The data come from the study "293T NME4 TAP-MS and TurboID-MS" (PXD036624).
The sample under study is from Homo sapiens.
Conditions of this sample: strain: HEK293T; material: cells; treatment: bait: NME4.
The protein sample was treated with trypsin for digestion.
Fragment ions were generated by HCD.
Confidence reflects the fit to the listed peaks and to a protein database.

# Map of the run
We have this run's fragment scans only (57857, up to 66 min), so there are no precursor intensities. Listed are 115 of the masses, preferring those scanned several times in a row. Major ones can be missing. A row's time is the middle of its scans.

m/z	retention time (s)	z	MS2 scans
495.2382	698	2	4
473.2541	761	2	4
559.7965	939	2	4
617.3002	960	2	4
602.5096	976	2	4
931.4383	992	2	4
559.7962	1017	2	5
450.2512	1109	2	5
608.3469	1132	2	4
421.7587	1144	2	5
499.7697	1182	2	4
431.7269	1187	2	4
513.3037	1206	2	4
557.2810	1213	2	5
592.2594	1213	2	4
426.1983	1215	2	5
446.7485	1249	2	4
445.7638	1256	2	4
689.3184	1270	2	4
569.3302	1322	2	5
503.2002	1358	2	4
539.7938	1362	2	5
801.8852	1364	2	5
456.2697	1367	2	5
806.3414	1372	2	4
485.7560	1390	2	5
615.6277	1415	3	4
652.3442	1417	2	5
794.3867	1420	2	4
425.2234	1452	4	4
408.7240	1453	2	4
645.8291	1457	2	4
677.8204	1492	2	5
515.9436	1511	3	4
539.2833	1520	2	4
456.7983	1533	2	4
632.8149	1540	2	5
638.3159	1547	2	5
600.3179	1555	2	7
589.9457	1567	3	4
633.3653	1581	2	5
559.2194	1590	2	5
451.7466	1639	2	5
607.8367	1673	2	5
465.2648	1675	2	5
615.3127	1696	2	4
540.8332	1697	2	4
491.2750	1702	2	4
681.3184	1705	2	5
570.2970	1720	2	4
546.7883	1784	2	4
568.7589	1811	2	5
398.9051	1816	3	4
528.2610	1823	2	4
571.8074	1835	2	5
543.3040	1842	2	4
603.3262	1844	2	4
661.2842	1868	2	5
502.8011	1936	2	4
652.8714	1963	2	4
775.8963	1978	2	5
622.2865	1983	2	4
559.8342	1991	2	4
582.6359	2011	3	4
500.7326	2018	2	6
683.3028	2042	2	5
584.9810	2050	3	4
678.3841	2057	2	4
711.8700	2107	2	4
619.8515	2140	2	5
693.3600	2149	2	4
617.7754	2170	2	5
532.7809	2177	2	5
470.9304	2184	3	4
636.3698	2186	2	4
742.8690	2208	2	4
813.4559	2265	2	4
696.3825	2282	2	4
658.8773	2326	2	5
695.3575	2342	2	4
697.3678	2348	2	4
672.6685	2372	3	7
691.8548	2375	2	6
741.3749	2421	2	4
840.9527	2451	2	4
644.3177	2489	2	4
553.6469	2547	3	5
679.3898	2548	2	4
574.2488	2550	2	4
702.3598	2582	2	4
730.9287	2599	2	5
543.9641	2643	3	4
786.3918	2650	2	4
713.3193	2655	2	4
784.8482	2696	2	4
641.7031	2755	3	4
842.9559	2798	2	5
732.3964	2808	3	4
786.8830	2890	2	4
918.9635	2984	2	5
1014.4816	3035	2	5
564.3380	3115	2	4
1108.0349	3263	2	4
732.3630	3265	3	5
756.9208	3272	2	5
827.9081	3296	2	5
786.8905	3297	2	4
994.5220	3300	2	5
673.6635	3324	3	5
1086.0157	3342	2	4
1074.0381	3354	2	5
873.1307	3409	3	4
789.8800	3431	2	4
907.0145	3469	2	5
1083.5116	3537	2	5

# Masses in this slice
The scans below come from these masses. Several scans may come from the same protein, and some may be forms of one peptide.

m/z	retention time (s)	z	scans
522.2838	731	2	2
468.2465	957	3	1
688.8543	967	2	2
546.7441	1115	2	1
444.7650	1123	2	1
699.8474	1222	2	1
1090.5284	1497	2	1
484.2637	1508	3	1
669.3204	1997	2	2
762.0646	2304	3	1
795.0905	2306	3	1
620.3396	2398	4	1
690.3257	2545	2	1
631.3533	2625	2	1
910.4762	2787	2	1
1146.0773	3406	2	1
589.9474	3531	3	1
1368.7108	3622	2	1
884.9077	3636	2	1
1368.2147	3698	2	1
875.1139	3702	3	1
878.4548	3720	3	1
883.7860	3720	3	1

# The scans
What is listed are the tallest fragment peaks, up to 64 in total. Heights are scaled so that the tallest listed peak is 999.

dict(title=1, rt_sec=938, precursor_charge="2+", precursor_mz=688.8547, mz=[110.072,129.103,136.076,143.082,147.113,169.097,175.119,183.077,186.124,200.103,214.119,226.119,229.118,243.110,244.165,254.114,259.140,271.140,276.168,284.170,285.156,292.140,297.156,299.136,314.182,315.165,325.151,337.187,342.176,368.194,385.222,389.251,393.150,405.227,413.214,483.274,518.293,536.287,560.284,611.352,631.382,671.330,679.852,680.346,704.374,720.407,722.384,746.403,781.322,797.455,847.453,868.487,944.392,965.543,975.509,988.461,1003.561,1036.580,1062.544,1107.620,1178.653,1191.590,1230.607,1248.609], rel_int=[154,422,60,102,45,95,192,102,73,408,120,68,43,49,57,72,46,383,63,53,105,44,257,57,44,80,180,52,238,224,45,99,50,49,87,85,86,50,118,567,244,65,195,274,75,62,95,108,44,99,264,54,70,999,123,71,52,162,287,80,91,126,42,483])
Ions assigned: 169.10 b2-NH3 | 175.12 y1 | 186.12 b2 | 259.14 y2-NH3 | 276.17 y2 | 297.16 b3-H2O | 315.17 b3 | 389.25 y3 | 518.29 y4 | 631.38 y5 | 679.85 precursor-H2O^2+ | 680.35 precursor-NH3^2+ | 746.40 y6 | 847.45 y7 | 975.51 y8 | 988.46 b9 | 1062.54 y9 | 1191.59 y10 | 1230.61 y11-H2O | 1248.61 y11
Best hit: KGESQTDIEITR
Chance of being right: 99%
Protein: T-complex protein 1 subunit gamma (CCT3, P49368)

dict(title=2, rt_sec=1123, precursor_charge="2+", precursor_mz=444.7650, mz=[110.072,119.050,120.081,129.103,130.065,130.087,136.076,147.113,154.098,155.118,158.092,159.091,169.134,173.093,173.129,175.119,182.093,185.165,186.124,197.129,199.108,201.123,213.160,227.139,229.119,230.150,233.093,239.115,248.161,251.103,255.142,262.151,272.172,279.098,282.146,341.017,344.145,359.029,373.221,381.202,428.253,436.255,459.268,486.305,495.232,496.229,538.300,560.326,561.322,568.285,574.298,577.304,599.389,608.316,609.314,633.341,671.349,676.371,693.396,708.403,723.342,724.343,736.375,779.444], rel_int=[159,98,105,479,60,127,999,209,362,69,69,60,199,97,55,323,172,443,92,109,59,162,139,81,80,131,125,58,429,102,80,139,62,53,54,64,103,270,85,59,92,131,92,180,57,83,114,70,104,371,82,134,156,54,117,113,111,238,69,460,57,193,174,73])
Ions assigned: 129.10 y1-H2O | 130.09 y1-NH3 | 147.11 y1 | 185.17 a2 | 213.16 b2 | 230.15 y2-H2O | 248.16 y2 | 428.25 y4-H2O | 436.26 precursor-NH3^2+ | 577.30 y5 | 676.37 y6
Best hit: VIVMPTTK
Chance of being right: 70%
Alternatives: anything else, probability 30%
Protein: Isoleucine--tRNA ligase, mitochondrial (IARS2, Q9NSE4), if the peptide is right

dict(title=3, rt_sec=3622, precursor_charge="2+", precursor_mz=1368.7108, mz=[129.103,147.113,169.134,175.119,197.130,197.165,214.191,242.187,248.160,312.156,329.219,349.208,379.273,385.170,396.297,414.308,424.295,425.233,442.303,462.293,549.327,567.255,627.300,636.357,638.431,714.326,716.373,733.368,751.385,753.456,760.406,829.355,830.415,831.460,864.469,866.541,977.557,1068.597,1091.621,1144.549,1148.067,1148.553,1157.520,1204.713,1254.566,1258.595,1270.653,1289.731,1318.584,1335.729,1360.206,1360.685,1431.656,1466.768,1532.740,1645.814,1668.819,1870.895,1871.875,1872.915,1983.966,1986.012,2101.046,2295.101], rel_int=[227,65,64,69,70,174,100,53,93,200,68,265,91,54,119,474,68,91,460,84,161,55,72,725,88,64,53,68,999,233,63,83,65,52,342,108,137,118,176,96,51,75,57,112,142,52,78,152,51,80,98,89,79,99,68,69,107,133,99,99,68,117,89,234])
Ions assigned: 129.10 y1-H2O | 147.11 y1 | 169.13 int(PV-CO) | 197.13 int(PV) | 214.19 a2 | 242.19 b2 | 248.16 y2 | 312.16 int(PVD) | 329.22 b3 | 349.21 y3 | 414.31 a4 | 424.30 b4-H2O | 442.30 b4 | 462.29 y4 | 549.33 y5 | 627.30 int(PVDISD) | 636.36 y6 | 638.43 b6 | 733.37 y7-H2O | 751.39 y7 | 753.46 b7 | 864.47 y8 | 866.54 b8 | 977.56 y9 | 1068.60 b10 | 1148.07 y21^2+ | 1270.65 b12 | 1335.73 y12 | 1360.21 precursor-NH3^2+ | 1466.77 y13 | 1532.74 b14 | 1645.81 b15 | 1668.82 y15 | 1870.90 y17 | 1983.97 y18 | 1986.01 b18 | 2101.05 b19 | 2295.10 y21
Best hit: KISIPVDISDSDMMLNIIN[+0.9840]SSITTK
Chance of being right: 99%
Protein: T-complex protein 1 subunit gamma (CCT3, P49368)

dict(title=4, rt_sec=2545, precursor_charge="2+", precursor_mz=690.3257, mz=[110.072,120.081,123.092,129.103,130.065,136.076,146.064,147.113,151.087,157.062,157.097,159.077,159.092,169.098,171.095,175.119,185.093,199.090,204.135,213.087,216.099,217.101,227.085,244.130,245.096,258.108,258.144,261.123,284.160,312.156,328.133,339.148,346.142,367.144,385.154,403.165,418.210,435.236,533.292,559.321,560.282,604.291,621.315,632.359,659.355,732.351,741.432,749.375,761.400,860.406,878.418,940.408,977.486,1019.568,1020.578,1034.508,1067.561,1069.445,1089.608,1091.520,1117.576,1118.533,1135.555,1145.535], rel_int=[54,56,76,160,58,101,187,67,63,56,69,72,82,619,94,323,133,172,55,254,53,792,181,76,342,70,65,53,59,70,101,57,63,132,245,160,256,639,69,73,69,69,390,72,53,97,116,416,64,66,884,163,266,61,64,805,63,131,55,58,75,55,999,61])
Ions assigned: 129.10 int(GV-CO) | 136.08 immonium Y | 157.10 int(GV) | 159.08 int(TG) | 159.09 immonium W | 175.12 y1 | 217.10 a2 | 227.09 b2-H2O | 245.10 b2 | 258.11 int(EQ) | 258.14 int(TGV) | 261.12 int(PY) | 328.13 b3-H2O | 346.14 b3 | 385.15 b4-H2O | 403.17 b4 | 418.21 y3-NH3 | 435.24 y3 | 604.29 y4-NH3 | 621.32 y4 | 732.35 y5-NH3 | 749.38 y5 | 860.41 y6-H2O | 878.42 y6 | 977.49 y7 | 1034.51 y8 | 1118.53 y9-NH3 | 1135.56 y9
Best hit: [+42.0106]-AMTGVEQWPYR
Chance of being right: 85%
Alternatives: anything else, probability 15%
Protein: T-complex protein 1 subunit gamma (CCT3, P49368)

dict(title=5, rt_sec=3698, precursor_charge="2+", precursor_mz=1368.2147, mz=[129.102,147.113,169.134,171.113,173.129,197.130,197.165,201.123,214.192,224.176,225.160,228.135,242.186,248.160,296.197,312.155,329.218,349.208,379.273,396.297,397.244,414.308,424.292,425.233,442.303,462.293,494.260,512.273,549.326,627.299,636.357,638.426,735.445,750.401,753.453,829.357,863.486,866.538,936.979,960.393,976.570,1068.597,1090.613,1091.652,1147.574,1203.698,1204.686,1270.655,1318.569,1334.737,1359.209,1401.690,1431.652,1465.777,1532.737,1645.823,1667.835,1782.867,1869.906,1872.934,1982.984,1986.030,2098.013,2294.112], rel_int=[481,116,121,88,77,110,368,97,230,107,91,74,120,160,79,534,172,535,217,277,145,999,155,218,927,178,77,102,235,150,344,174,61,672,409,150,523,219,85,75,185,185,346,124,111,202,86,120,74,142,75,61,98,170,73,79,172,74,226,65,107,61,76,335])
Against scan 3, this peptide measures about 0.99 Da lighter. Recurring here: scan 3's b15, b18, y1, y2, y3, y4, y5 and y6. Moved by the same mass: that scan's y7 to 750.40, y8 to 863.49, y9 to 976.57, y12 to 1334.74, y13 to 1465.78.
Ions assigned: 129.10 y1-H2O | 147.11 y1 | 169.13 int(PV-CO) | 173.13 int(IS-CO) | 197.13 int(PV) | 201.12 int(IS) | 214.19 a2 | 224.18 b2-H2O | 225.16 b2-NH3 | 228.14 int(LN) | 242.19 b2 | 248.16 y2 | 312.16 int(PVD) | 329.22 b3 | 349.21 y3 | 397.24 int(SIPV) | 414.31 a4 | 424.29 b4-H2O | 442.30 b4 | 462.29 y4 | 512.27 int(PVDIS) | 549.33 y5 | 627.30 int(PVDISD) | 636.36 y6 | 638.43 b6 | 735.45 b7-H2O | 750.40 y7 | 753.45 b7 | 863.49 y8 | 866.54 b8 | 936.98 b17^2+ | 976.57 y9 | 1068.60 b10 | 1090.61 y10 | 1147.57 y21^2+ | 1203.70 y11 | 1270.66 b12 | 1334.74 y12 | 1359.21 precursor-H2O^2+ | 1401.69 b13 | 1465.78 y13 | 1532.74 b14 | 1645.82 b15 | 1667.84 y15 | 1782.87 y16 | 1869.91 y17 | 1872.93 b17 | 1982.98 y18 | 1986.03 b18 | 2098.01 y19 | 2294.11 y21
Best hit: KISIPVDISDSDMMLNIINSSITTK
Chance of being right: 99%
Protein: T-complex protein 1 subunit gamma (CCT3, P49368)

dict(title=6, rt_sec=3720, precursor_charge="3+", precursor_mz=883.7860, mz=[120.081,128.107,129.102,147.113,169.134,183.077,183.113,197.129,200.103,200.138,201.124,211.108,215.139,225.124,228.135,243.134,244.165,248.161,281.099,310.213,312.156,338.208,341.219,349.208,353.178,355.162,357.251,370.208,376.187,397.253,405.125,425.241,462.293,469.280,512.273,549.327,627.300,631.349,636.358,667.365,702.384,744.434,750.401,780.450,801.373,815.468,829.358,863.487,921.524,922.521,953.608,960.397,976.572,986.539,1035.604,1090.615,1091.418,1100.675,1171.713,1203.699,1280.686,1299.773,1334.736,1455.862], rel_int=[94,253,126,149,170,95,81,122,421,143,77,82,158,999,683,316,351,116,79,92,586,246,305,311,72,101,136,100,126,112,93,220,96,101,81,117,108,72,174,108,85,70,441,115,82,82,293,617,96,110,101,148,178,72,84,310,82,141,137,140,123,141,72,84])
Compared with scan 5, the neutral mass is about 86.08 Da lighter. The peaks in common include that scan's y5, y6, y7, y8, y9, y10, y11 and y12. Shifted by that mass: that scan's b3 to 243.13 (b2 here), b7 to 667.37 (b6 here), b8 to 780.45 (b7 here).
Ions assigned: 128.11 a1 | 129.10 y1-H2O | 147.11 y1 | 169.13 int(PV-CO) | 183.11 int(SI-H2O) | 197.13 int(PV) | 200.14 int(LN-CO) | 201.12 int(SI) | 215.14 a2 | 225.12 b2-H2O | 228.14 int(LN) | 243.13 b2 | 248.16 y2 | 310.21 int(IPV) | 312.16 int(PVD) | 338.21 b3-H2O | 341.22 int(LNI) | 349.21 y3 | 405.13 int(SDSD) | 425.24 int(IPVD) | 462.29 y4 | 512.27 int(PVDIS) | 549.33 y5 | 627.30 int(PVDISD) | 636.36 y6 | 667.37 b6 | 750.40 y7 | 780.45 b7 | 863.49 y8 | 976.57 y9 | 1090.62 y10 | 1203.70 y11 | 1334.74 y12
Best hit: [+42.0106]-ISIPVDISDSDMMLNIINSSITTK
Chance of being right: 80%
Alternatives: anything else, probability 20%
Protein: T-complex protein 1 subunit gamma (CCT3, P49368), if the peptide is right

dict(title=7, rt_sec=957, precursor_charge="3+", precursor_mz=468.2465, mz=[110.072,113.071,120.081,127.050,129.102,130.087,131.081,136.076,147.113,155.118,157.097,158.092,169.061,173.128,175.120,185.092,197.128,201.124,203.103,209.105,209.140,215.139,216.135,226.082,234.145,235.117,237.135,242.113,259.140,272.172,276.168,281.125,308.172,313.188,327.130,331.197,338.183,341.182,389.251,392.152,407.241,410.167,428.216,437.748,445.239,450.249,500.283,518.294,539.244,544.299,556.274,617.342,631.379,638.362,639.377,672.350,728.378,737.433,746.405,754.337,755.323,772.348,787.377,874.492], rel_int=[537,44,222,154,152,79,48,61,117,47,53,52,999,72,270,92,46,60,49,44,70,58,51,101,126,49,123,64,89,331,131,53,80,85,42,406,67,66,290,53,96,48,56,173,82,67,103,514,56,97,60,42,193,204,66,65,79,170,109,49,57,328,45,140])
Compared with scan 1, the neutral mass is about 26.02 Da heavier. Recurring here: that scan's y1, y2, y3, y4, y5 and y6. Shifted by that mass: scan 1's b3 to 341.18.
Ions assigned: 155.12 b1 | 158.09 y1-NH3 | 175.12 y1 | 259.14 y2-NH3 | 276.17 y2 | 313.19 a3 | 341.18 b3 | 389.25 y3 | 428.22 b4 | 500.28 y4-H2O | 518.29 y4 | 539.24 b5-NH3 | 556.27 b5 | 631.38 y5 | 746.41 y6 | 754.34 b7-H2O | 755.32 b7-NH3 | 772.35 b7
Best hit: [+26.0157]-KGESQTDIEITR
Chance of being right: 75%
Alternatives: anything else, probability 25%
Protein: T-complex protein 1 subunit gamma (CCT3, P49368), if the peptide is right

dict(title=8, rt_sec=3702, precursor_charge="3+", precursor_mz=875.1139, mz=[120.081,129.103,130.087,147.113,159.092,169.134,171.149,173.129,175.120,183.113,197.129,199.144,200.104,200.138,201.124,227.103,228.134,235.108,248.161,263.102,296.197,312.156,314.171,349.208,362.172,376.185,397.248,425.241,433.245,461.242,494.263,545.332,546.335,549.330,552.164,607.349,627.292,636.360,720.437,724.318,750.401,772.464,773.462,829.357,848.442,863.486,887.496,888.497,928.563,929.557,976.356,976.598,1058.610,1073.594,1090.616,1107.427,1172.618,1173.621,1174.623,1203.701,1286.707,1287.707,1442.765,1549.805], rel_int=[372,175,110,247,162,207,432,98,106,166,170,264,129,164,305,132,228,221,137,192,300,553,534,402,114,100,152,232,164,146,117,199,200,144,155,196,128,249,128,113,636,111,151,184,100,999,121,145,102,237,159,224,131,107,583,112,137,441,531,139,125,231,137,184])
Ions assigned: 129.10 y1-H2O | 130.09 y1-NH3 | 147.11 y1 | 173.13 a2 | 183.11 b2-H2O | 201.12 b2 | 248.16 y2 | 296.20 b3-H2O | 312.16 int(PVD) | 349.21 y3 | 397.25 int(SIPV) | 425.24 int(IPVD) | 549.33 y5 | 607.35 b6-H2O | 636.36 y6 | 720.44 b7-H2O | 750.40 y7 | 863.49 y8 | 1073.59 y10-NH3 | 1090.62 y10 | 1203.70 y11
Best hit: ISIPVDISDSDM[+15.9949]MLNIINSSITTK
Chance of being right: 50%
Alternatives: ISIPVDISDSDMM[+15.9949]LNIINSSITTK, probability 40%
These differ only in where the modification sits.
Protein: T-complex protein 1 subunit gamma (CCT3, P49368)

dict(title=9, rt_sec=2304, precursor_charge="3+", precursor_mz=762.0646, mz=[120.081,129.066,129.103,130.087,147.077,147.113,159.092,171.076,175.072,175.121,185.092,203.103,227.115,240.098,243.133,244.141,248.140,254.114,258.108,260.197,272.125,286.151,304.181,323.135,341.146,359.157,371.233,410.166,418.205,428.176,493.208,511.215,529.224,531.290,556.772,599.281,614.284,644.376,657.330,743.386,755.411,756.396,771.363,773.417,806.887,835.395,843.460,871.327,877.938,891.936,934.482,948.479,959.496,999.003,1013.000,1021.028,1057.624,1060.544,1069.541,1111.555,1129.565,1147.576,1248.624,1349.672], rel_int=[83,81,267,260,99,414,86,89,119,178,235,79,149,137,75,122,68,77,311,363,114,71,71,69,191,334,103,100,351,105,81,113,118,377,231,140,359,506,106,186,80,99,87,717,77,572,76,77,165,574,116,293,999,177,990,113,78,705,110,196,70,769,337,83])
Ions assigned: 129.07 int(GA) | 129.10 y1-H2O | 130.09 y1-NH3 | 147.11 y1 | 227.12 b2-NH3 | 243.13 int(EL) | 244.14 b2 | 260.20 y2 | 272.13 int(DVG) | 286.15 int(RE) | 371.23 y3-H2O | 556.77 b9^2+ | 599.28 b5 | 614.28 b10^2+ | 756.40 precursor-NH3^3+ | 771.36 b14^2+ | 806.89 b15^2+ | 835.40 b16^2+ | 843.46 y16^2+ | 891.94 b17^2+ | 948.48 b18^2+ | 1013.00 b19^2+ | 1021.03 y19^2+ | 1057.62 y11 | 1060.54 b20-H2O^2+ | 1069.54 b20^2+
Best hit: SRPEELREDDVGTGAGLLEIK
Chance of being right: 99%
Protein: T-complex protein 1 subunit gamma (CCT3, P49368)

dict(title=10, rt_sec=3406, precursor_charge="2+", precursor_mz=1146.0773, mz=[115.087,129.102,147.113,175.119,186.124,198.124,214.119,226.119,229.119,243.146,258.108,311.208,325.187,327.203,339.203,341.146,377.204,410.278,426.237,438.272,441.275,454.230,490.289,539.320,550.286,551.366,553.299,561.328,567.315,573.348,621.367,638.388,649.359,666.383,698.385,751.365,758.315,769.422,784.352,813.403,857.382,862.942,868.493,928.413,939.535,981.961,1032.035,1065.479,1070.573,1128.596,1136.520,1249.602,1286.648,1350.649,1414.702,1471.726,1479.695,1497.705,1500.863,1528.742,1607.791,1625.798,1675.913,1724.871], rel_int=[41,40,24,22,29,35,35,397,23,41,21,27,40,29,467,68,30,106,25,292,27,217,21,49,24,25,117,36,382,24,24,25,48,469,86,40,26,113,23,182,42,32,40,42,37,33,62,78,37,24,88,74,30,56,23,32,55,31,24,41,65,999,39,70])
Ions assigned: 129.10 y1-H2O | 147.11 y1 | 198.12 int(PQ-CO) | 226.12 int(PQ) | 229.12 b2 | 339.20 int(PQL) | 341.15 int(DPQ) | 377.20 y3 | 426.24 a4 | 438.27 int(PQLV) | 454.23 b4 | 490.29 y4 | 539.32 a5 | 550.29 b5-NH3 | 561.33 y5 | 567.32 b5 | 638.39 a6 | 649.36 b6-NH3 | 666.38 b6 | 698.39 y6 | 769.42 y7 | 813.40 y17^2+ | 862.94 y18^2+ | 868.49 y8 | 939.54 y9 | 1032.04 y21^2+ | 1070.57 y10 | 1286.65 y12 | 1414.70 y14 | 1471.73 y15 | 1528.74 y16 | 1607.79 y17-H2O | 1625.80 y17 | 1724.87 y18
Best hit: LDPQLVPGGGASEMAVAHALTEK
Chance of being right: 90%
Protein: T-complex protein 1 subunit gamma (CCT3, P49368)

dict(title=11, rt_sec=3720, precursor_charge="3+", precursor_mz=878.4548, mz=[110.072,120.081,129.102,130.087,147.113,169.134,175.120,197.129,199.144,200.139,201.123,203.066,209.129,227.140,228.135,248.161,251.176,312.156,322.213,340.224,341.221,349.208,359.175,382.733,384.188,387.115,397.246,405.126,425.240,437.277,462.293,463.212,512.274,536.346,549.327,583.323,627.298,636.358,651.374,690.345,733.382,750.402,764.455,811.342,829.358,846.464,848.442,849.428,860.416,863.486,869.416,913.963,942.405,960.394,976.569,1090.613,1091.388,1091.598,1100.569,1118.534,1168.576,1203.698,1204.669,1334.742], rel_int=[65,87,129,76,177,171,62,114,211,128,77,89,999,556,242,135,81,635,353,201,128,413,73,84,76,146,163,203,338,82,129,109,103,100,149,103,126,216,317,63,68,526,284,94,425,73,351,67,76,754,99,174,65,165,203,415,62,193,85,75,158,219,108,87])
Compared with scan 5, the neutral mass is about 102.07 Da lighter. Recurring here: scan 5's y5, y6, y7, y8, y9, y10, y11 and y12. Moved by the same mass: that scan's b3 to 227.14 (b2 here), b4 to 340.22 (b3 here), b6 to 536.35 (b5 here), b7 to 651.37 (b6 here), b8 to 764.46 (b7 here).
Ions assigned: 129.10 y1-H2O | 130.09 y1-NH3 | 147.11 y1 | 169.13 int(PV-CO) | 197.13 int(PV) | 199.14 a2 | 200.14 int(LN-CO) | 201.12 int(SI) | 203.07 int(SD) | 209.13 b2-H2O | 227.14 b2 | 228.14 int(LN) | 248.16 y2 | 312.16 int(PVD) | 322.21 b3-H2O | 340.22 b3 | 341.22 int(LNI) | 349.21 y3 | 359.18 int(MLN) | 397.25 int(SIPV) | 405.13 int(SDSD) | 425.24 int(IPVD) | 437.28 b4 | 462.29 y4 | 512.27 int(PVDIS) | 536.35 b5 | 549.33 y5 | 627.30 int(PVDISD) | 636.36 y6 | 651.37 b6 | 750.40 y7 | 764.46 b7 | 846.46 y8-NH3 | 863.49 y8 | 976.57 y9 | 1090.61 y10 | 1168.58 b11 | 1203.70 y11 | 1334.74 y12
Best hit: [+26.0157]-ISIPVDISDSDMMLNIINSSITTK
Chance of being right: 90%
Protein: T-complex protein 1 subunit gamma (CCT3, P49368)

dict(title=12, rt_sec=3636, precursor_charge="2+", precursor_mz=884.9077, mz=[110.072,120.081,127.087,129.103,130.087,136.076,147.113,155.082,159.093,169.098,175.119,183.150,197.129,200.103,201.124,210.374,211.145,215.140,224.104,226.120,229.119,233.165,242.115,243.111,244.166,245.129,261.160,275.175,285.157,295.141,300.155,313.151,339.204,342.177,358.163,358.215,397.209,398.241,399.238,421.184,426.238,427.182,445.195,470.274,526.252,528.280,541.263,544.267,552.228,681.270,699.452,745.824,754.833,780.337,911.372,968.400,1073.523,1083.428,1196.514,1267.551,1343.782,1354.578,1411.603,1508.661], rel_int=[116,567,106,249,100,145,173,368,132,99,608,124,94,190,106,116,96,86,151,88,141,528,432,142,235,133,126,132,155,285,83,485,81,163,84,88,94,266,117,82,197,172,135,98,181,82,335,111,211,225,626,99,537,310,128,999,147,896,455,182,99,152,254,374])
Ions assigned: 120.08 immonium F | 127.09 int(PG-CO) | 155.08 int(PG) | 175.12 y1 | 183.15 int(IP-CO) | 201.12 int(LN[+0.9840]-CO) | 211.15 int(IP) | 224.10 int(PGS-H2O) | 229.12 int(LN[+0.9840]) | 233.17 a2 | 242.12 int(PGS) | 261.16 b2 | 300.16 int(ALN[+0.9840]) | 313.15 int(PGSA) | 358.22 b3 | 421.18 y3 | 426.24 int(PGSAL) | 541.26 int(PGSALN[+0.9840]) | 552.23 y4 | 681.27 y5 | 745.82 y14-H2O^2+ | 754.83 y14^2+ | 780.34 y6 | 911.37 y7 | 968.40 y8 | 1083.43 y9 | 1196.51 y10 | 1267.55 y11 | 1354.58 y12 | 1411.60 y13 | 1508.66 y14
Best hit: FIPGSALN[+0.9840]GMVEMMDR
Chance of being right: 99%
Protein: Isoleucine--tRNA ligase, mitochondrial (IARS2, Q9NSE4)

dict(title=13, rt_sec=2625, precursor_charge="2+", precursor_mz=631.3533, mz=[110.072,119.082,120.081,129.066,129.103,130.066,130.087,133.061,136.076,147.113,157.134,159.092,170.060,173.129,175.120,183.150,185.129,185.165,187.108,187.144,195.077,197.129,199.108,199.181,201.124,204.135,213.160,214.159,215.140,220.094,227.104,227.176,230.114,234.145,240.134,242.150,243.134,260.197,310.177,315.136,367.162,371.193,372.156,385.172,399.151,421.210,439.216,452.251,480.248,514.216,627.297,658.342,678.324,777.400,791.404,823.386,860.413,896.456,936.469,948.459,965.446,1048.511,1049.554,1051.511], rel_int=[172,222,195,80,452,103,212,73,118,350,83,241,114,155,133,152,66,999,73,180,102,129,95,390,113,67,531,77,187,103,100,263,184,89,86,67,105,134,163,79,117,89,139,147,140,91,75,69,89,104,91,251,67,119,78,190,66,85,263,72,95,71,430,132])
Ions assigned: 129.10 y1-H2O | 130.09 y1-NH3 | 136.08 immonium Y | 147.11 y1 | 185.17 a2 | 213.16 b2 | 310.18 y2 | 385.17 int(LD[-18.0106]SS) | 421.21 y3-H2O | 439.22 y3 | 823.39 y7 | 936.47 y8 | 1049.55 y9
Best hit: IVLLD[-18.0106]SSLEYK
Chance of being right: 45%
Alternatives: IVLLDS[-18.0106]SLEYK, probability 20%; IVLLDSS[-18.0106]LEYK, probability 20%; anything else, probability 15%
These differ only in where the modification sits.
Protein: T-complex protein 1 subunit gamma (CCT3, P49368)

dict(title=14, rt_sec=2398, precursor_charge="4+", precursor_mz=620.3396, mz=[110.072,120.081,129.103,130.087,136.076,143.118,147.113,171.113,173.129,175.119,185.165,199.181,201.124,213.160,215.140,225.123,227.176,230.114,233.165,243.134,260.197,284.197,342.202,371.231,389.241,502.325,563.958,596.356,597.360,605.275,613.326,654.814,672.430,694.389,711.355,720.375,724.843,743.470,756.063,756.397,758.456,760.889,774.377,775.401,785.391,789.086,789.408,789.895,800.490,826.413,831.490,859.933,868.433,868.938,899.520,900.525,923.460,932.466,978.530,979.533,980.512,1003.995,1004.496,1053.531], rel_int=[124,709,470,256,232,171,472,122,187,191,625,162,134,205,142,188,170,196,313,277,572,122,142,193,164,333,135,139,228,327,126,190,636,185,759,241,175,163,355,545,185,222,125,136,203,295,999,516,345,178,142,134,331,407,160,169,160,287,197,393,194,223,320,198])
Ions assigned: 129.10 y1-H2O | 130.09 y1-NH3 | 143.12 int(GL-CO) | 147.11 y1 | 171.11 int(GL) | 185.17 a2 | 199.18 int(LL-CO) | 213.16 b2 | 215.14 int(EL-CO) | 225.12 int(EL-H2O) | 227.18 int(LL) | 230.11 int(TGA) | 243.13 int(EL) | 260.20 y2 | 284.20 int(GLL) | 371.23 y3-H2O | 389.24 y3 | 502.33 y4 | 672.43 y6 | 711.36 b12^2+ | 743.47 y7 | 756.06 y21^3+ | 756.40 y21^3+ M+1 | 760.89 b13^2+ | 789.09 y22^3+ | 789.41 b14^2+ | 800.49 y8 | 868.43 b16^2+ | 868.94 b16^2+ M+1 | 923.46 b18-H2O^2+ | 932.47 b18^2+
Best hit: IVSRPEELREDD[-18.0106]VGTGAGLLEIK
Chance of being right: 25%
Alternatives: IVSRPEELRED[-18.0106]DVGTGAGLLEIK, probability 25%; IVS[-18.0106]RPEELREDDVGTGAGLLEIK, probability 15%; IVSRPE[-18.0106]ELREDDVGTGAGLLEIK, probability 5%; anything else, probability 30%
These differ only in where the modification sits.
Protein: T-complex protein 1 subunit gamma (CCT3, P49368), if the peptide is right

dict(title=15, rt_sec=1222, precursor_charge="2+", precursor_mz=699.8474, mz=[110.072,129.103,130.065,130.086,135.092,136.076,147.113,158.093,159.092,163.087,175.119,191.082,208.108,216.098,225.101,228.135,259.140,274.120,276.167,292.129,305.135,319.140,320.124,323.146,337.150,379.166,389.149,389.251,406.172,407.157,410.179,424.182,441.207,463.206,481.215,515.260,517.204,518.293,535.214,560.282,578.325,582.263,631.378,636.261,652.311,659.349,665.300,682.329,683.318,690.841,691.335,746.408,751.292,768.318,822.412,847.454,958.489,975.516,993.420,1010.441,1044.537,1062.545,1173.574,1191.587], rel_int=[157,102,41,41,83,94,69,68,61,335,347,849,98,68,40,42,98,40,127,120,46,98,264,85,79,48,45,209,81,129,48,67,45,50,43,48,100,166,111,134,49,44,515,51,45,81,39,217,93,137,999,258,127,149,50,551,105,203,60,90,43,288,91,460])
Ions assigned: none
Best hit: none found

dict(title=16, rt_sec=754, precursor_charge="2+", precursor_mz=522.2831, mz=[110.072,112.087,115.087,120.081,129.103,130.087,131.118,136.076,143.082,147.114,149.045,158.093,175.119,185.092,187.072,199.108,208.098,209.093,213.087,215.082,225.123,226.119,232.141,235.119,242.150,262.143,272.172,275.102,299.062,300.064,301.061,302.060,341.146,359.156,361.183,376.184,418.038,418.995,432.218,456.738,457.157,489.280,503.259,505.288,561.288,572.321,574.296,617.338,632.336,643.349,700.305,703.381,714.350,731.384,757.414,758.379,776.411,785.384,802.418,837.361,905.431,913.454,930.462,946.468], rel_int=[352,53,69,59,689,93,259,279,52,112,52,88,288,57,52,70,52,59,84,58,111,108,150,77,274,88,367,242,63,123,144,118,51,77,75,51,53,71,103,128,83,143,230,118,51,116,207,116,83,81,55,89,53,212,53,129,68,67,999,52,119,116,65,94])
Ions assigned: 112.09 immonium R-NH3 | 158.09 y1-NH3 | 175.12 y1 | 225.12 b2-NH3 | 242.15 b2 | 456.74 y8-H2O^2+ | 489.28 y4 | 617.34 y5 | 714.35 y6-NH3 | 731.38 y6 | 785.38 y7-NH3 | 802.42 y7 | 913.45 y8-NH3
Best hit: LQANQSLNR
Chance of being right: 99%
Protein: DNA topoisomerase 3-alpha (TOP3A, Q13472)

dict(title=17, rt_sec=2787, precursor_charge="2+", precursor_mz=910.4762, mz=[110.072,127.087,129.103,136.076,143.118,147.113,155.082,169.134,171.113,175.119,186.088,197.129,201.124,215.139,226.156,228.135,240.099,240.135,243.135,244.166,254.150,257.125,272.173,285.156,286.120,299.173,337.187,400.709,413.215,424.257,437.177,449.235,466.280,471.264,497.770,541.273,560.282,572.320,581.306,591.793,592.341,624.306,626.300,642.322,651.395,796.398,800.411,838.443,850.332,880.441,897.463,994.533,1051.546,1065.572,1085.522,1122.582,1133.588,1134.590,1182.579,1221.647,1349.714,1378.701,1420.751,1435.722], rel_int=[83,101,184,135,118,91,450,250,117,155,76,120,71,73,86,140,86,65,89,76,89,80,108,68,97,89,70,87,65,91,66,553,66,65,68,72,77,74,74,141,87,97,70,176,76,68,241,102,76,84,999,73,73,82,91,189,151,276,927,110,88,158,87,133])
Ions assigned: 136.08 immonium Y | 175.12 y1 | 201.12 b2 | 244.17 a3 | 254.15 b3-H2O | 466.28 y3 | 471.26 b5 | 581.31 y4 | 1051.55 y8 | 1122.58 y9 | 1221.65 y10 | 1349.71 y11 | 1420.75 y12
Best hit: LSAQAQVAEDILDKYR
Chance of being right: 90%
Protein: GTPase-activating protein and VPS9 domain-containing protein 1 (GAPVD1, Q14C86)
Further peaks fit a co-eluting peptide: AVQGGGATPVVGAVQGPVPGMPPMTQAPR (3+), giving 171.11 b2 | 272.17 y2 | 299.17 b3 | 413.22 b5 | 541.27 b7 | 572.32 y5 | 642.32 b8 | 800.41 y7 | 838.44 b10 | 897.46 y8 | 994.53 b12 | 1065.57 b13 | 1085.52 y10 | 1182.58 y11 | 1378.70 y13 | 1435.72 y14

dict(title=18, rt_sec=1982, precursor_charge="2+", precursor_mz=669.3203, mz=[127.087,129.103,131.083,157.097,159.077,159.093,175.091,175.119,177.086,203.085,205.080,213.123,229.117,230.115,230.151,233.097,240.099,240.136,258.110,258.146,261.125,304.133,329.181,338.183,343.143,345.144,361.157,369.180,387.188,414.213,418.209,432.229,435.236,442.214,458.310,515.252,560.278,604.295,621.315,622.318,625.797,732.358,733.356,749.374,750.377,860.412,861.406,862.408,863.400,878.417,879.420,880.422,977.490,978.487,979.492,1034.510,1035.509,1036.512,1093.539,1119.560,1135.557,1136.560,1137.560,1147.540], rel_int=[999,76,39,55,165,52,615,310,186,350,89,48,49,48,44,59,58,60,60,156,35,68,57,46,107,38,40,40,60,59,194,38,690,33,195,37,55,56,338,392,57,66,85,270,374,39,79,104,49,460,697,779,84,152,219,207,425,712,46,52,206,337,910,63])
Against scan 4, the neutral mass is about 42.01 Da lighter. Shared peaks include scan 4's y1, y3, y4, y5, y6, y7, y8 and y9. Shifted by that mass: scan 4's b2 to 203.09, b3 to 304.13, b4 to 361.16.
Ions assigned: 159.09 immonium W | 175.09 a2 | 175.12 y1 | 203.09 b2 | 240.14 int(TGV-H2O) | 258.15 int(TGV) | 304.13 b3 | 338.18 y2 | 343.14 b4-H2O | 361.16 b4 | 387.19 int(TGVE) | 418.21 y3-NH3 | 435.24 y3 | 442.21 b5-H2O | 604.30 y4-NH3 | 621.32 y4 | 749.37 y5 | 860.41 y6-H2O | 878.42 y6 | 977.49 y7 | 1034.51 y8 | 1135.56 y9
Best hit: AMTGVEQWPYR
Chance of being right: 99%
Protein: T-complex protein 1 subunit gamma (CCT3, P49368)

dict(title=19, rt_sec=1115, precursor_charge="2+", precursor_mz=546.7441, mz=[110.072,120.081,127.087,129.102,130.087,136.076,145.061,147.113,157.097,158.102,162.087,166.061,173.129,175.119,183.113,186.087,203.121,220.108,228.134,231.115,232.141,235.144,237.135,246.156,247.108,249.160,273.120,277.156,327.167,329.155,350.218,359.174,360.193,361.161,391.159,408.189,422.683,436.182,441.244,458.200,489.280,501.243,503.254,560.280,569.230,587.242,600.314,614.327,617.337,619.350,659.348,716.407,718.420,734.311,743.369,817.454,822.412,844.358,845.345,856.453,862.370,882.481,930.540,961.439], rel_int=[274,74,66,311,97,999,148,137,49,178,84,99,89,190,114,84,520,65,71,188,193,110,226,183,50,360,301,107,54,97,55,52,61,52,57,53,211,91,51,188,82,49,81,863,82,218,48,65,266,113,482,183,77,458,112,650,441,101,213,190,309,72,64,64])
Ions assigned: 120.08 immonium F | 175.12 y1 | 203.12 a2 | 231.12 b2 | 232.14 y2 | 329.16 y3 | 359.17 b3 | 422.68 y7-H2O^2+ | 458.20 y4 | 569.23 y5-H2O | 587.24 y5 | 734.31 y6 | 844.36 y7-H2O | 845.35 y7-NH3 | 862.37 y7 | 961.44 y8
Best hit: MVQFEEN[-17.0265]GR
Chance of being right: 75%
Alternatives: anything else, probability 25%
Protein: T-complex protein 1 subunit gamma (CCT3, P49368), if the peptide is right

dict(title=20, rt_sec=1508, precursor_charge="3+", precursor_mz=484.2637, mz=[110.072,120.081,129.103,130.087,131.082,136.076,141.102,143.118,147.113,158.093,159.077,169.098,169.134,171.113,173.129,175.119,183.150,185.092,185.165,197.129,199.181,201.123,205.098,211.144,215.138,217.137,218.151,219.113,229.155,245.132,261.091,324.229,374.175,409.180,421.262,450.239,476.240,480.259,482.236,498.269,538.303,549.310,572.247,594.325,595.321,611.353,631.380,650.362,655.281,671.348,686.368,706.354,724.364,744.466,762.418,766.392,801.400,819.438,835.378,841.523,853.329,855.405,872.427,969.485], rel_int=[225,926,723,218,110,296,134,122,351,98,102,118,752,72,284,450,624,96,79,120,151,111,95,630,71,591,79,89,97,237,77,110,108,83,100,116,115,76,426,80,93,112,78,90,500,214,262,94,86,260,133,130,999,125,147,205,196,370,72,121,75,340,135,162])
Ions assigned: 110.07 immonium H | 129.10 y1-H2O | 130.09 y1-NH3 | 131.08 a2 | 147.11 y1 | 159.08 b2 | 201.12 y2-NH3 | 218.15 y2 | 450.24 y4 | 476.24 y9-H2O^2+ | 549.31 y5 | 686.37 y6 | 801.40 y7 | 855.41 y8-NH3 | 872.43 y8 | 969.49 y9
Best hit: ASPLLPAN[+0.9840]HVTMAK
Chance of being right: 98%
Protein: Isoleucine--tRNA ligase, mitochondrial (IARS2, Q9NSE4)

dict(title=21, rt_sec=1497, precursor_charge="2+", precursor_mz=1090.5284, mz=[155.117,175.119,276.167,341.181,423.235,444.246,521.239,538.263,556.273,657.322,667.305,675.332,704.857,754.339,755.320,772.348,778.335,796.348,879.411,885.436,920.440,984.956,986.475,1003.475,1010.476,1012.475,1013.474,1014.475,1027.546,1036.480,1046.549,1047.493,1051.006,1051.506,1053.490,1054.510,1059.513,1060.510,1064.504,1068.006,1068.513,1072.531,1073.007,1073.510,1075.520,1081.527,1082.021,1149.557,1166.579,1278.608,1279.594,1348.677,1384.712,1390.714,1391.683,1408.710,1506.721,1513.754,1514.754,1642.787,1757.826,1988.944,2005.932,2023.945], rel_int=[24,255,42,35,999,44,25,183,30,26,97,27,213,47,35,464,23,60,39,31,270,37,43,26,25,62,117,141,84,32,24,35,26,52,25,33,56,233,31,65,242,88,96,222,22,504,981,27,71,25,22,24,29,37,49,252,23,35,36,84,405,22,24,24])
Ions assigned: 155.12 b1 | 175.12 y1 | 276.17 y2 | 341.18 b3 | 423.24 y3 | 521.24 y4-NH3 | 538.26 y4 | 556.27 b5 | 657.32 b6 | 667.31 y5 | 704.86 y11^2+ | 754.34 b7-H2O | 755.32 b7-NH3 | 772.35 b7 | 778.34 y6-H2O | 796.35 y6 | 879.41 b15^2+ | 885.44 b8 | 920.44 y15^2+ | 984.96 y16^2+ | 986.48 a9 | 1003.48 b17^2+ | 1013.47 y17^2+ | 1014.48 b9 | 1036.48 y8-NH3 | 1053.49 y8 | 1081.53 precursor-H2O^2+ | 1082.02 precursor-NH3^2+ | 1149.56 y9-NH3 | 1166.58 y9 | 1278.61 y10-NH3 | 1384.71 b12 | 1391.68 y11-NH3 | 1408.71 y11 | 1506.72 y12-NH3 | 1513.75 b13 | 1514.75 b13 M+1 | 1642.79 b14 | 1757.83 b15 | 2005.93 b17
Best hit: [+26.0157]-KGESQTDIEITREEDFTR
Chance of being right: 90%
Protein: T-complex protein 1 subunit gamma (CCT3, P49368)

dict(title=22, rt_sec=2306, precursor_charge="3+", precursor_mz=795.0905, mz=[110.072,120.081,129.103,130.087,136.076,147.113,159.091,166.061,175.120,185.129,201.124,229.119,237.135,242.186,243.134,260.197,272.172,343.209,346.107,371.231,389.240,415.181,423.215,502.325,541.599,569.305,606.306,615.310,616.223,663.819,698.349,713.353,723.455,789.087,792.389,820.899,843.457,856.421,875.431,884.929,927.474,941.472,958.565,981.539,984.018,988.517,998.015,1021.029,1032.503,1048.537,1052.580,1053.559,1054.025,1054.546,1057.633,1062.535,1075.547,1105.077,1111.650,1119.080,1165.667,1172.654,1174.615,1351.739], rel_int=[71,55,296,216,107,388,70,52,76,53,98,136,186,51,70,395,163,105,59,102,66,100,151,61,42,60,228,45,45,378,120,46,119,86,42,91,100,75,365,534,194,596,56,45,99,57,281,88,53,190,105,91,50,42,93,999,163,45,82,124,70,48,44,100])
Compared with scan 9, the neutral mass is about 99.08 Da heavier. The peaks in common include scan 9's y1, y2, y11, y16^2+ and y19^2+. Shifted by that mass, divided by the ion's charge: scan 9's b5 to 698.35 (b6 here), b9^2+ to 606.31 (b10^2+ here), b10^2+ to 663.82 (b11^2+ here), b14^2+ to 820.90 (b15^2+ here), b15^2+ to 856.42 (b16^2+ here).
Ions assigned: 129.10 y1-H2O | 130.09 y1-NH3 | 147.11 y1 | 242.19 y2-H2O | 243.13 int(EL) | 260.20 y2 | 343.21 b3 | 371.23 y3-H2O | 389.24 y3 | 502.33 y4 | 569.31 b5 | 606.31 b10^2+ | 663.82 b11^2+ | 698.35 b6 | 713.35 b12^2+ | 789.09 precursor-H2O^3+ | 792.39 b14^2+ | 820.90 b15^2+ | 843.46 y16^2+ | 856.42 b16^2+ | 884.93 b17^2+ | 941.47 b18^2+ | 958.57 y10 | 998.02 b19^2+ | 1021.03 y19^2+ | 1054.03 b20-NH3^2+ | 1057.63 y11 | 1062.54 b20^2+ | 1119.08 b21^2+ | 1172.65 y12
Best hit: VSRPEELREDDVGTGAGLLEIK
Chance of being right: 99%
Protein: T-complex protein 1 subunit gamma (CCT3, P49368)

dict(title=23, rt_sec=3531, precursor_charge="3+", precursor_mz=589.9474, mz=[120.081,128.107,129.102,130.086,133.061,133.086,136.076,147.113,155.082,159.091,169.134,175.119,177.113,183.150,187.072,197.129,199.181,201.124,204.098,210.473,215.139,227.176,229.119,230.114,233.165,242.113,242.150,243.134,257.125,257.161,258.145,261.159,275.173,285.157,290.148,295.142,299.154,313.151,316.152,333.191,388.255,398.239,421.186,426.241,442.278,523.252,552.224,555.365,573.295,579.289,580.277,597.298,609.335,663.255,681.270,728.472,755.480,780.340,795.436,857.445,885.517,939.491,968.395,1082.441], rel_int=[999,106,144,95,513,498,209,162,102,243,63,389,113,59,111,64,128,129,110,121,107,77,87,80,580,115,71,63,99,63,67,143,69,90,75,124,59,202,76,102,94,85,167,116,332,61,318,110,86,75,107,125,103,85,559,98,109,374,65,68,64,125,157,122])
Compared with scan 12, this peptide measures about 0.98 Da lighter. The peaks in common include scan 12's b2, y1, y3, y4, y5, y6 and y8. Shifted by that mass: that scan's y9 to 1082.44.
Ions assigned: 120.08 immonium F | 175.12 y1 | 233.17 a2 | 242.11 int(PGS) | 261.16 b2 | 285.16 int(LNG) | 290.15 y2 | 313.15 int(PGSA) | 421.19 y3 | 552.22 y4 | 573.30 b6 | 663.26 y5-H2O | 681.27 y5 | 780.34 y6 | 857.45 b9 | 968.40 y8 | 1082.44 y9
Best hit: FIPGSALNGMVEMMDR
Chance of being right: 99%
Protein: Isoleucine--tRNA ligase, mitochondrial (IARS2, Q9NSE4)

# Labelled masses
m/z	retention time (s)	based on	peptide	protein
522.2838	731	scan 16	LQANQSLNR	TOP3A
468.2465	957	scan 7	[+26.0157]-KGESQTDIEITR (uncertain)	CCT3, if the peptide is right
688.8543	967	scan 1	KGESQTDIEITR	CCT3
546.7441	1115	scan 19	MVQFEEN[-17.0265]GR (uncertain)	CCT3, if the peptide is right
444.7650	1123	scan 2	VIVMPTTK (uncertain)	IARS2, if the peptide is right
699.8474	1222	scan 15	unlabelled	-
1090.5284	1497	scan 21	[+26.0157]-KGESQTDIEITREEDFTR	CCT3
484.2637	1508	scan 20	ASPLLPAN[+0.9840]HVTMAK	IARS2
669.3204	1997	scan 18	AMTGVEQWPYR	CCT3
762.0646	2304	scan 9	SRPEELREDDVGTGAGLLEIK	CCT3
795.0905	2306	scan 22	VSRPEELREDDVGTGAGLLEIK	CCT3
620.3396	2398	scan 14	IVSRPEELREDD[-18.0106]VGTGAGLLEIK (only a guess)	CCT3, if the peptide is right
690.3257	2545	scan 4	[+42.0106]-AMTGVEQWPYR	CCT3
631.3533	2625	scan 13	IVLLD[-18.0106]SSLEYK (site uncertain)	CCT3
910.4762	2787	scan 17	LSAQAQVAEDILDKYR	GAPVD1
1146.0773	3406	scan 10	LDPQLVPGGGASEMAVAHALTEK	CCT3
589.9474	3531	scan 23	FIPGSALNGMVEMMDR	IARS2
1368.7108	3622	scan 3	KISIPVDISDSDMMLNIIN[+0.9840]SSITTK	CCT3
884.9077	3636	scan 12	FIPGSALN[+0.9840]GMVEMMDR	IARS2
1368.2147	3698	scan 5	KISIPVDISDSDMMLNIINSSITTK	CCT3
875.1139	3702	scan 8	ISIPVDISDSDM[+15.9949]MLNIINSSITTK (site uncertain)	CCT3
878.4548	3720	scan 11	[+26.0157]-ISIPVDISDSDMMLNIINSSITTK	CCT3
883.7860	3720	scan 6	[+42.0106]-ISIPVDISDSDMMLNIINSSITTK (uncertain)	CCT3, if the peptide is right

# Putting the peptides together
- Scans 1, 3, 4, 5, 8, 9, 10, 11, 13, 18, 21 and 22: 9 peptides of T-complex protein 1 subunit gamma (CCT3, P49368). These scans cover residues 139-163, 238-266, 332-353, 403-425 and 428-438 of its 545 residues. Scans 6, 7, 14 and 19 may belong here too.
- Scans 12, 20 and 23: 2 peptides of Isoleucine--tRNA ligase, mitochondrial (IARS2, Q9NSE4). These scans cover residues 373-386 and 501-516 of its 1012 residues. Scan 2 may belong here too.